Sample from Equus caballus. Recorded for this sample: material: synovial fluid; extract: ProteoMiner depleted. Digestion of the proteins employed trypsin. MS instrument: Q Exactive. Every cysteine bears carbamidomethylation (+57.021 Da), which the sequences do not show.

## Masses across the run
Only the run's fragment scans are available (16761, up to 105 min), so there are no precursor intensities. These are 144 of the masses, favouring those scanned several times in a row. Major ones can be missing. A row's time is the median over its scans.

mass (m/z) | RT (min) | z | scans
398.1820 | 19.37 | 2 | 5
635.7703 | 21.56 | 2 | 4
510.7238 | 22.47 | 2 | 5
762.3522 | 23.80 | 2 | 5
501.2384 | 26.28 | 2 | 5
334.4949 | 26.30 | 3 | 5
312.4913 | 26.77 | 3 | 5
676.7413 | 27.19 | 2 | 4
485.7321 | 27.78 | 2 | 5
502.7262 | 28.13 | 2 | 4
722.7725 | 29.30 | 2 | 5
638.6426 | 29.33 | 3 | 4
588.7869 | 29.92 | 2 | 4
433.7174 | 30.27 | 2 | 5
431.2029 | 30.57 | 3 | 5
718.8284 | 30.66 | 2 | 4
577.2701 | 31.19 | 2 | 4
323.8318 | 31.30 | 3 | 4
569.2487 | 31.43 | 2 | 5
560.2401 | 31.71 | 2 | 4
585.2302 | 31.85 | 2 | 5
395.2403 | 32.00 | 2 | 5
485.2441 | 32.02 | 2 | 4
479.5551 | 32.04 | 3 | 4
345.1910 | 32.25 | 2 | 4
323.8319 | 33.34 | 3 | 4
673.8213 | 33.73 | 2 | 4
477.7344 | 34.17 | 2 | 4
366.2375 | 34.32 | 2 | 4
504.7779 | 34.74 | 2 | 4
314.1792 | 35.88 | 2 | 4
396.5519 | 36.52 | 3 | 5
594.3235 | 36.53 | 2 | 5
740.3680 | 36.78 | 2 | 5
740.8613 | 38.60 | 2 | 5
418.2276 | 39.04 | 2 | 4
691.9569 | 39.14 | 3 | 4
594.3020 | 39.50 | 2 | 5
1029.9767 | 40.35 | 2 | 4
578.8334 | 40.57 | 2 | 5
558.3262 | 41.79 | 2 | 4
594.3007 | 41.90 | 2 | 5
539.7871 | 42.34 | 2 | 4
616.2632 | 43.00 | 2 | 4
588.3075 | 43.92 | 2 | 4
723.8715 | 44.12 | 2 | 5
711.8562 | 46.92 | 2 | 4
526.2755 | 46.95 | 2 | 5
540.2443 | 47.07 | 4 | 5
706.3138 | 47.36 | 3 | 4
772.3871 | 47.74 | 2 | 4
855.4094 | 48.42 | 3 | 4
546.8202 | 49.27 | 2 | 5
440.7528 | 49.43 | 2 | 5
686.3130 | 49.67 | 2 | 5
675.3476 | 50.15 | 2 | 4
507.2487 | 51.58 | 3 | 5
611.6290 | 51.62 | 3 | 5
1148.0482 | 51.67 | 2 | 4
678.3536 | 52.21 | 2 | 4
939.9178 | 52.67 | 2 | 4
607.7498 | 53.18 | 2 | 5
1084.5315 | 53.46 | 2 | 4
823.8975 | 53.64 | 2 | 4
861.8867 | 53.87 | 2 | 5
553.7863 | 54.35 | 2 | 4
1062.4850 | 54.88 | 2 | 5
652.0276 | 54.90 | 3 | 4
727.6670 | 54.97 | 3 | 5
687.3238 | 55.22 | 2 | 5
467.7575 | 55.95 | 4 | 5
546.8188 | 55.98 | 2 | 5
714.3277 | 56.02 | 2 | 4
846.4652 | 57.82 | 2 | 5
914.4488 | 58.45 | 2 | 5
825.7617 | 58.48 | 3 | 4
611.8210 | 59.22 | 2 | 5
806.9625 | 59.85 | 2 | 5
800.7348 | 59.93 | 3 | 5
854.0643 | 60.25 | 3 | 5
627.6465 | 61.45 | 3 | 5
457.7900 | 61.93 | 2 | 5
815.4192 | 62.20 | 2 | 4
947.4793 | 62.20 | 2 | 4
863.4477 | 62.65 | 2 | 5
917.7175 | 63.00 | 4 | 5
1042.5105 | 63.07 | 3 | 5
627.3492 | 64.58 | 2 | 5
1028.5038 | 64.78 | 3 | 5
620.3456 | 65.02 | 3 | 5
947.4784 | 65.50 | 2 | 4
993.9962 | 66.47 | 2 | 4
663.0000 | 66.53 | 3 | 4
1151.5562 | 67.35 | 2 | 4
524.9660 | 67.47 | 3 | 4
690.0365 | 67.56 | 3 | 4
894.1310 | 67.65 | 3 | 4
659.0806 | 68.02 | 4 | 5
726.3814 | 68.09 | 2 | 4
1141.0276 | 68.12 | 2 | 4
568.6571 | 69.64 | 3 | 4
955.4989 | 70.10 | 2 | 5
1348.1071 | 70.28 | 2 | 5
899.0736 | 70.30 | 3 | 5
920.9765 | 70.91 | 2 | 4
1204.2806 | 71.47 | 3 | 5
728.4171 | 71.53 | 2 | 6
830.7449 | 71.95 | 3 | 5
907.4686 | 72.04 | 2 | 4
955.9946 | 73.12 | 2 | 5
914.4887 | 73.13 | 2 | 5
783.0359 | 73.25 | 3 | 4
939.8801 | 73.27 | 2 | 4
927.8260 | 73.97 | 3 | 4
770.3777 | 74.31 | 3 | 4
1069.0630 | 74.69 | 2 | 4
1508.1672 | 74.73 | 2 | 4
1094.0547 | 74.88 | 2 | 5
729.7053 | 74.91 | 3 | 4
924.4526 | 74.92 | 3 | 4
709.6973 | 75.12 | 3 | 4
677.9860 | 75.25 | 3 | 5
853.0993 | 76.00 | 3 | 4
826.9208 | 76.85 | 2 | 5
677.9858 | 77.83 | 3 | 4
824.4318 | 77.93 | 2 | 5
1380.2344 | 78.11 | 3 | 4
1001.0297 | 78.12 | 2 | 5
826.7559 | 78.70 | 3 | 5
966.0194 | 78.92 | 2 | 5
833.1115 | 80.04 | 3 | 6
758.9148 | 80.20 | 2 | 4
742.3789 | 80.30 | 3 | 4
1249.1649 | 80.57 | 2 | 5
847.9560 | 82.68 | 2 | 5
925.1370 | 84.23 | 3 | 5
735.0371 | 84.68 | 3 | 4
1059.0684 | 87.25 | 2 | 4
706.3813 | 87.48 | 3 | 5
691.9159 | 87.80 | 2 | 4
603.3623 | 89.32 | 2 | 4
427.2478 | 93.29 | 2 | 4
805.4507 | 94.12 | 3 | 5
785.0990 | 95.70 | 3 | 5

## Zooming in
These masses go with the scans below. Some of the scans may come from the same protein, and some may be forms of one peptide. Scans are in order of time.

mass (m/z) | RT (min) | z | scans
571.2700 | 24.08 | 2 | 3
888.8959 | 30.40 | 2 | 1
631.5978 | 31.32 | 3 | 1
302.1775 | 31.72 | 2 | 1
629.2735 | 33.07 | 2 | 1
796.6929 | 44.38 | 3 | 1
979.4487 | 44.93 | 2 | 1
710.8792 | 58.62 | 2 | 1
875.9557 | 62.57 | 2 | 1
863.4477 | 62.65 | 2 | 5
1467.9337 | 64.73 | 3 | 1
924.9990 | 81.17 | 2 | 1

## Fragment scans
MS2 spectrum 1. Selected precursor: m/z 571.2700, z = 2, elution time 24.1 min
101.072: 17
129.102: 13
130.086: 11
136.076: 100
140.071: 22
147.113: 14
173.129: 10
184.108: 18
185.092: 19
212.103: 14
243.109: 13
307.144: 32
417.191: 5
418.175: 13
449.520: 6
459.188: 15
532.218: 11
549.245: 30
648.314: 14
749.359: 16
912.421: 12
Ion assignments: 101.072 -> a1 | 129.102 -> y1-H2O | 130.086 -> y1-NH3 | 136.076 -> imm. Y | 147.113 -> y1 | 212.103 -> b2-H2O | 243.109 -> NQ internal | 307.144 -> y2 | 417.191 -> y3-H2O | 418.175 -> y3-NH3 | 532.218 -> y4-NH3 | 549.245 -> y4 | 648.314 -> y5 | 749.359 -> y6 | 912.421 -> y7
Candidates:
* QTYTVNQCK, 0.99

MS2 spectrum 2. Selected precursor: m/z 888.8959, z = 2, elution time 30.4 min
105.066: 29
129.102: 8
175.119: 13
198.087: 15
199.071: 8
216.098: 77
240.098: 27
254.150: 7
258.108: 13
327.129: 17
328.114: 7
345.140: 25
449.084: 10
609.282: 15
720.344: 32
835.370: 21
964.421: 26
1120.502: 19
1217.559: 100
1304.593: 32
Ion assignments: 175.119 -> y1 | 198.087 -> b2-H2O | 199.071 -> b2-NH3 | 216.098 -> b2 | 240.098 -> QE-H2O internal | 254.150 -> PGV internal | 258.108 -> QE internal | 327.129 -> b3-H2O | 328.114 -> b3-NH3 | 345.140 -> b3 | 609.282 -> y11++ | 720.344 -> y6 | 835.370 -> y7 | 964.421 -> y8 | 1120.502 -> y10 | 1217.559 -> y11 | 1304.593 -> y12
Candidates:
* SQEQSPGVEDANCVTR, 0.99

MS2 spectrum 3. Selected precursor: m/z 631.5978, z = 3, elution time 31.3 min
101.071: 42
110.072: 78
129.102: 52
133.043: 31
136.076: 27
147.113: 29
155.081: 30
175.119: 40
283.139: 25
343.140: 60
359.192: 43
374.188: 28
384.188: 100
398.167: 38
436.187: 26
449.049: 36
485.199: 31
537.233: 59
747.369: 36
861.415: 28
Ion assignments: 101.071 -> imm. Q | 129.102 -> y1-H2O | 133.043 -> imm. C(cam) | 147.113 -> y1 | 155.081 -> b2 | 283.139 -> b3 | 374.188 -> y6++ | 398.167 -> b4 | 436.187 -> y3 | 485.199 -> b5 | 537.233 -> y4 | 747.369 -> y6 | 861.415 -> y8
Candidates:
* PGQDSCQGDSGGPLTCEK, 0.99

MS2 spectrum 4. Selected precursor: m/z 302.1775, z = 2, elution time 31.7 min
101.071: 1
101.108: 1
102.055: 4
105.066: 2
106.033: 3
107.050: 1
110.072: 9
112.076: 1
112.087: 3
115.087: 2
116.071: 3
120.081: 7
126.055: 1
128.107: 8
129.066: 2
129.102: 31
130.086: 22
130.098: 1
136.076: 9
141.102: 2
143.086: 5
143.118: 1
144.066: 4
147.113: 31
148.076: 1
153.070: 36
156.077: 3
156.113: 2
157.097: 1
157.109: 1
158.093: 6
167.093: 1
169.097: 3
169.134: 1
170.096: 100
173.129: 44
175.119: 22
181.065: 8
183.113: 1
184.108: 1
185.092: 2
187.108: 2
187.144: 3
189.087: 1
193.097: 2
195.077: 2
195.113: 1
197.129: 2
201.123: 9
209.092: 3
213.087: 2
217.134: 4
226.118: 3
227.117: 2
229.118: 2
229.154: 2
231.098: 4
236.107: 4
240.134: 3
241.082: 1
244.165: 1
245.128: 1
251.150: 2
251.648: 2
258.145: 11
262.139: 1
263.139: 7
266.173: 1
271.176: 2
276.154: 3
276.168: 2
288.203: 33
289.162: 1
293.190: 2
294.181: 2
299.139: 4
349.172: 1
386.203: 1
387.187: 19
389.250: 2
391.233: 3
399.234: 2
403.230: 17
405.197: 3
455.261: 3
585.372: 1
Ion assignments: 101.108 -> imm. K | 129.102 -> y1-H2O | 130.086 -> y1-NH3 | 147.113 -> y1 | 173.129 -> a2 | 183.113 -> b2-H2O | 201.123 -> b2 | 240.134 -> b3-H2O | 258.145 -> b3 | 271.176 -> y3-H2O | 386.203 -> b5 | 403.230 -> y5
Candidates:
* LSGGAAK, 0.80
* another sequence or form, 0.20

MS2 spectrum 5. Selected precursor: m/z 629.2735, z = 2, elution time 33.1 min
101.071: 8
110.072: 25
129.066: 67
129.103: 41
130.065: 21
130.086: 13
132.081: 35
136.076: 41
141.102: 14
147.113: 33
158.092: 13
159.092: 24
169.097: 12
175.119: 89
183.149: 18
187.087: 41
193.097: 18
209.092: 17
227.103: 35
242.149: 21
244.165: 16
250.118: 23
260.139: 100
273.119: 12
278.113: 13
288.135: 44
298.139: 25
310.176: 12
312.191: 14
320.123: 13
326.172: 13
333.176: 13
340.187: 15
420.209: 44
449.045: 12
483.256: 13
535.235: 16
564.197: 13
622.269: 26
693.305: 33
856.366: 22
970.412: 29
Ion assignments: 129.103 -> y1-H2O | 130.086 -> y1-NH3 | 136.076 -> imm. Y | 147.113 -> y1 | 159.092 -> imm. W | 260.139 -> a2 | 288.135 -> b2 | 333.176 -> y3 | 420.209 -> y4 | 535.235 -> y5 | 622.269 -> y6 | 693.305 -> y7 | 856.366 -> y8 | 970.412 -> y9
Candidates:
* TWNYASDSGEK, 0.99

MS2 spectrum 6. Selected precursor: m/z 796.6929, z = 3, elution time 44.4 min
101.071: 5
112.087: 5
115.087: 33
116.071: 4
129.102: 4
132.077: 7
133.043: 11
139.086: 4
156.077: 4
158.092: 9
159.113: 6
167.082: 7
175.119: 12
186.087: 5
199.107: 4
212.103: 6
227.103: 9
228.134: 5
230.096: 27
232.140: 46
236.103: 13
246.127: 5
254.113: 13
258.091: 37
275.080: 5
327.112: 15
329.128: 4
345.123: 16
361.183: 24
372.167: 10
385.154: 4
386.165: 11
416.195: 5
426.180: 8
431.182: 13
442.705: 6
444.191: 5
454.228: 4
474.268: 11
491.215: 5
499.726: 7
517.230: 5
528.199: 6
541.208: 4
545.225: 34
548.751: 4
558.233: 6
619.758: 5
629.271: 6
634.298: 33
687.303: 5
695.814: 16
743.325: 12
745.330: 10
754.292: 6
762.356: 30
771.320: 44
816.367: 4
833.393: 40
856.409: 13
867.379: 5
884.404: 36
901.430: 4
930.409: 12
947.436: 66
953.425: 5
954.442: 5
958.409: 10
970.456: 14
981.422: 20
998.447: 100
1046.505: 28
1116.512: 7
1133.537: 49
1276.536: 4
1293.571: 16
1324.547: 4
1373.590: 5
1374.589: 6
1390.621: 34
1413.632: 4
Ion assignments: 101.071 -> imm. Q | 112.087 -> imm. R-NH3 | 133.043 -> imm. C(cam) | 158.092 -> y1-NH3 | 175.119 -> y1 | 186.087 -> NA internal | 199.107 -> PE-CO internal | 212.103 -> NP internal | 227.103 -> PE internal | 228.134 -> LN internal | 230.096 -> PC-CO internal | 232.140 -> y2 | 258.091 -> PC internal | 275.080 -> b2 | 327.112 -> PCS-H2O internal | 345.123 -> PCS internal | 361.183 -> y3 | 386.165 -> b6++ | 431.182 -> b3 | 442.705 -> b7++ | 444.191 -> PCSV internal | 454.228 -> NPEL internal | 474.268 -> y4 | 491.215 -> b8-NH3++ | 499.726 -> b8++ | 517.230 -> a4 | 528.199 -> b4-NH3 | 545.225 -> b4 | 558.233 -> PCSVN internal | 619.758 -> b10-NH3++ | 629.271 -> PCSVNA internal | 634.298 -> y5 | 687.303 -> y12-NH3++ | 695.814 -> y12++ | 743.325 -> a6 | 745.330 -> y6-NH3 | 754.292 -> b6-NH3 | 762.356 -> y6 | 771.320 -> b6 | 816.367 -> y7-NH3 | 833.393 -> y7 | 856.409 -> a7 | 867.379 -> b7-NH3 | 884.404 -> b7 | 930.409 -> y8-NH3 | 947.436 -> y8 | 970.456 -> a8 | 981.422 -> b8-NH3 | 998.447 -> b8 | 1046.505 -> y9 | 1116.512 -> y10-NH3 | 1133.537 -> y10 | 1276.536 -> y11-NH3 | 1293.571 -> y11 | 1324.547 -> b11-H2O | 1373.590 -> y12-NH3 | 1374.589 -> y12-NH3 isotope | 1390.621 -> y12
Candidates:
* NCRNPELNPCSVNAQCIEGR, 0.99

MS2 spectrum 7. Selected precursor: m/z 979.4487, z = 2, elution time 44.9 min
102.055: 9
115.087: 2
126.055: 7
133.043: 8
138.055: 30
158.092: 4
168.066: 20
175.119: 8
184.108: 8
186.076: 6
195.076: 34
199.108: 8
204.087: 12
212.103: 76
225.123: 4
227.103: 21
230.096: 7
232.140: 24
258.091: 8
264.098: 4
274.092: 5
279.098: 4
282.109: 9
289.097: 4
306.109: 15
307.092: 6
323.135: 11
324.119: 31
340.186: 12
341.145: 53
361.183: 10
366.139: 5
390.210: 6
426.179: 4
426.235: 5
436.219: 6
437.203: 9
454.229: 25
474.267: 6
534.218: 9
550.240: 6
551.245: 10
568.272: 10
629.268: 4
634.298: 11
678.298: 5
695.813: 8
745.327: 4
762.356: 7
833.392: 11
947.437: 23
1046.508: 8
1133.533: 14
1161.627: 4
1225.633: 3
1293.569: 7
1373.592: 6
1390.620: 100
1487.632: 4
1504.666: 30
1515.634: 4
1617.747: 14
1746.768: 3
Compared with scan 6, this peptide measures about 430.17 Da lighter. Shared peaks include that scan's y6, y7, y8, y9, y10, y11, y12 and y12++. Shifted by that mass: that scan's b6 to 341.145 (b3 here), b7 to 454.229 (b4 here), b8 to 568.272 (b5 here).
Ion assignments: 102.055 -> imm. E | 133.043 -> imm. C(cam) | 158.092 -> y1-NH3 | 175.119 -> y1 | 184.108 -> a2 | 195.076 -> b2-NH3 | 199.108 -> PE-CO internal | 212.103 -> b2 | 227.103 -> PE internal | 230.096 -> PC-CO internal | 232.140 -> y2 | 258.091 -> PC internal | 289.097 -> QC internal | 323.135 -> b3-H2O | 324.119 -> b3-NH3 | 340.186 -> PEL internal | 341.145 -> b3 | 361.183 -> y3 | 426.235 -> a4 | 436.219 -> b4-H2O | 437.203 -> b4-NH3 | 454.229 -> b4 | 474.267 -> y4 | 551.245 -> b5-NH3 | 568.272 -> b5 | 629.268 -> PCSVNA internal | 634.298 -> y5 | 695.813 -> y12++ | 745.327 -> y6-NH3 | 762.356 -> y6 | 833.392 -> y7 | 947.437 -> y8 | 1046.508 -> y9 | 1133.533 -> y10 | 1293.569 -> y11 | 1373.592 -> y12-NH3 | 1390.620 -> y12 | 1487.632 -> y13-NH3 | 1504.666 -> y13 | 1617.747 -> y14
Candidates:
* NPELNPCSVNAQCIEGR, 0.99

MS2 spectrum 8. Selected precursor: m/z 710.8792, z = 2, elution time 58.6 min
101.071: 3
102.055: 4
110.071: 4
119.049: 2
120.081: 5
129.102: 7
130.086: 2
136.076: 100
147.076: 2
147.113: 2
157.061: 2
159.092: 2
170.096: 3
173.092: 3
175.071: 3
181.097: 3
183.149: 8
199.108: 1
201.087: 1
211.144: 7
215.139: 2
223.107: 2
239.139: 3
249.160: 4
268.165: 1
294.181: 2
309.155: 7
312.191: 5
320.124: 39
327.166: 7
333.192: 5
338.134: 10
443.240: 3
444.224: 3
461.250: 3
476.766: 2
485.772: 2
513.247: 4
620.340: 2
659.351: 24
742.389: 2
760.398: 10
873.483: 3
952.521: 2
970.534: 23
Ion assignments: 101.071 -> imm. Q | 129.102 -> y1-H2O | 130.086 -> y1-NH3 | 136.076 -> imm. Y | 147.076 -> a2 | 147.113 -> y1 | 157.061 -> b2-H2O | 159.092 -> imm. W | 175.071 -> b2 | 181.097 -> TP-H2O internal | 183.149 -> LP-CO internal | 199.108 -> TP internal | 211.144 -> LP internal | 215.139 -> LT internal | 294.181 -> PLT-H2O internal | 309.155 -> PTQ-H2O internal | 312.191 -> PLT internal | 320.124 -> b3-H2O | 327.166 -> PTQ internal | 333.192 -> y2 | 338.134 -> b3 | 443.240 -> y3-H2O | 444.224 -> y3-NH3 | 461.250 -> y3 | 476.766 -> y8-H2O++ | 485.772 -> y8++ | 513.247 -> PTQW internal | 659.351 -> y5 | 742.389 -> y6-H2O | 760.398 -> y6 | 873.483 -> y7 | 952.521 -> y8-H2O | 970.534 -> y8
Candidates:
* SSYLPLTPTQWK, 0.99

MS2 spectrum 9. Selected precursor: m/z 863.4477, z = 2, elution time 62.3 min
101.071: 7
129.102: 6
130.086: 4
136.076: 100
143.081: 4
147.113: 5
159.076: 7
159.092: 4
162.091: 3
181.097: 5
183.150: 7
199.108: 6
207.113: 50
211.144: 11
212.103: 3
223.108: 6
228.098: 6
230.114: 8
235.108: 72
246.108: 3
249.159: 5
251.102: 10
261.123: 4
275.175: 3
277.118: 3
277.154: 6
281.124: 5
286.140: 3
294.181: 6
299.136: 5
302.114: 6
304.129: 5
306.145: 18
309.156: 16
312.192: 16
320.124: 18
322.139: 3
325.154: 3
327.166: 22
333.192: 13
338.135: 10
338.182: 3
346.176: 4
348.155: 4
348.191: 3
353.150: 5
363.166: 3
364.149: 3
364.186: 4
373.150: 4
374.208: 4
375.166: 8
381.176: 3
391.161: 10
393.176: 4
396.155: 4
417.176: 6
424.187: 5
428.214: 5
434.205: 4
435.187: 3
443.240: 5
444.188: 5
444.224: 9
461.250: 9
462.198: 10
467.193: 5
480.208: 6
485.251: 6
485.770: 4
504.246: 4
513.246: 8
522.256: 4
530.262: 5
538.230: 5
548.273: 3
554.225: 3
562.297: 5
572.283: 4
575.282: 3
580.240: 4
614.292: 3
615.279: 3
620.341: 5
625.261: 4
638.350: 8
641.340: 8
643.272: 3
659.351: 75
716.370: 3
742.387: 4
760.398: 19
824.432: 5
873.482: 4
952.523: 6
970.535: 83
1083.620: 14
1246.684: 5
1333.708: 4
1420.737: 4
Relative to scan 8, this peptide measures about 305.14 Da heavier. Shared peaks include that scan's y1, y2, y3, y5, y6, y7, y8 and y8++. Shifted by that mass: scan 8's b2 to 480.208 (b5 here), b3 to 643.272 (b6 here).
Ion assignments: 101.071 -> imm. Q | 129.102 -> y1-H2O | 130.086 -> y1-NH3 | 136.076 -> imm. Y | 143.081 -> AA internal | 147.113 -> y1 | 159.076 -> AS internal | 159.092 -> imm. W | 181.097 -> TP-H2O internal | 183.150 -> LP-CO internal | 199.108 -> TP internal | 207.113 -> a2 | 211.144 -> LP internal | 212.103 -> TQ-H2O internal | 223.108 -> SY-CO internal | 228.098 -> ASS-H2O internal | 230.114 -> TQ internal | 235.108 -> b2 | 246.108 -> ASS internal | 249.159 -> YL-CO internal | 251.102 -> SY internal | 277.154 -> YL internal | 294.181 -> PLT-H2O internal | 306.145 -> b3 | 309.156 -> PTQ-H2O internal | 312.192 -> PLT internal | 320.124 -> SSY-H2O internal | 327.166 -> PTQ internal | 333.192 -> y2 | 338.135 -> SSY internal | 346.176 -> SYL-H2O internal | 364.186 -> SYL internal | 374.208 -> YLP internal | 375.166 -> b4-H2O | 393.176 -> b4 | 428.214 -> TPTQ internal | 443.240 -> y3-H2O | 444.224 -> y3-NH3 | 461.250 -> y3 | 462.198 -> b5-H2O | 480.208 -> b5 | 485.770 -> y8++ | 513.246 -> PTQW internal | 562.297 -> y4 | 615.279 -> a6 | 625.261 -> b6-H2O | 638.350 -> PLTPTQ internal | 641.340 -> y5-H2O | 643.272 -> b6 | 659.351 -> y5 | 742.387 -> y6-H2O | 760.398 -> y6 | 873.482 -> y7 | 952.523 -> y8-H2O | 970.535 -> y8 | 1083.620 -> y9 | 1246.684 -> y10 | 1333.708 -> y11 | 1420.737 -> y12
Candidates:
* YAASSYLPLTPTQWK, 0.99

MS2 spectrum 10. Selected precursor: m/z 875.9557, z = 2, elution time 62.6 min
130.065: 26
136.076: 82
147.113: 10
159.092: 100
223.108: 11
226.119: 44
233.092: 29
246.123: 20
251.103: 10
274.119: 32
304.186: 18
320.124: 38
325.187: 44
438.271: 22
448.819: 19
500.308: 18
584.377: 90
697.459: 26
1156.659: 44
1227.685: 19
Ion assignments: 136.076 -> imm. Y | 147.113 -> y1 | 159.092 -> imm. W | 223.108 -> a2 | 226.119 -> PQ internal | 233.092 -> b2-H2O | 246.123 -> SW-CO internal | 251.103 -> b2 | 274.119 -> SW internal | 320.124 -> b3-H2O | 325.187 -> PQV internal | 438.271 -> LPQV internal | 584.377 -> y5 | 697.459 -> y6 | 1156.659 -> y11 | 1227.685 -> y12
Candidates:
* YSSWAGSVTDLPQVIK, 0.90

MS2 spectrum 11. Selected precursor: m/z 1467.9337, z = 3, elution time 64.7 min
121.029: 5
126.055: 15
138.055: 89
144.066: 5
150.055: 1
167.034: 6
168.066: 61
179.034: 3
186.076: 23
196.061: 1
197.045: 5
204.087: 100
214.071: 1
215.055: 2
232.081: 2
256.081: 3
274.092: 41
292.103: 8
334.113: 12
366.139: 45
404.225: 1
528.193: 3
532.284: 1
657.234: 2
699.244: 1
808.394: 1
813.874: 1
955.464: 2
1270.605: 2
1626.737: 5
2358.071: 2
Ion assignments: -
Candidates: none found

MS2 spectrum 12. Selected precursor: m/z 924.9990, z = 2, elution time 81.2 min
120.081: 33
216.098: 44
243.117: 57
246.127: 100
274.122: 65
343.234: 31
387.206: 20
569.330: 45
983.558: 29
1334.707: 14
Ion assignments: 120.081 -> imm. F | 246.127 -> a2 | 274.122 -> b2 | 343.234 -> y3 | 387.206 -> b3 | 569.330 -> y5 | 983.558 -> y9 | 1334.707 -> y12
Candidates:
* CLIKGFFPLGFPEPVK, 0.90

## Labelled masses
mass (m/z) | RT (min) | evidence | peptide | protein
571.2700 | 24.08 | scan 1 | QTYTVNQCK | Ceruloplasmin (F6PQ46)
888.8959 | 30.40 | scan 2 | SQEQSPGVEDANCVTR | Ceruloplasmin (F6PQ46)
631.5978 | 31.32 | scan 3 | PGQDSCQGDSGGPLTCEK | HABP2
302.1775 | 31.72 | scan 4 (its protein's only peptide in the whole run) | LSGGAAK (uncertain) | ZNF438, if the peptide is right (rests on one peptide)
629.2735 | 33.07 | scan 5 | TWNYASDSGEK | Ceruloplasmin (F6PQ46)
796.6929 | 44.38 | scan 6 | NCRNPELNPCSVNAQCIEGR | THBS4
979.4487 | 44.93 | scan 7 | NPELNPCSVNAQCIEGR | THBS4
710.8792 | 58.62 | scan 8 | SSYLPLTPTQWK | a variant or close relative of IGL
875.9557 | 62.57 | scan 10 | YSSWAGSVTDLPQVIK | Complement component C7 (A0A9L0TLN0)
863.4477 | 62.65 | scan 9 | YAASSYLPLTPTQWK | a variant or close relative of IGL
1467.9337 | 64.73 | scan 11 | no label | -
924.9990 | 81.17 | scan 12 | CLIKGFFPLGFPEPVK | Ig-like domain-containing protein (H9GZV1)

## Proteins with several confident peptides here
- Scans 1, 2 and 5: 3 peptides of Ceruloplasmin (CP, F6PQ46). These scans cover residues 31-41, 161-176 and 710-718 of its 1066 residues.
- Scans 6 and 7: 2 peptides of Thrombospondin-4 (THBS4, F7E0P3). These scans cover residues 423-442 of its 961 residues.
- Scans 8 and 9: 2 peptides of Immmunoglobulin lambda light chain variable region (IGL, A0A0A1E6L5) or of its close relatives.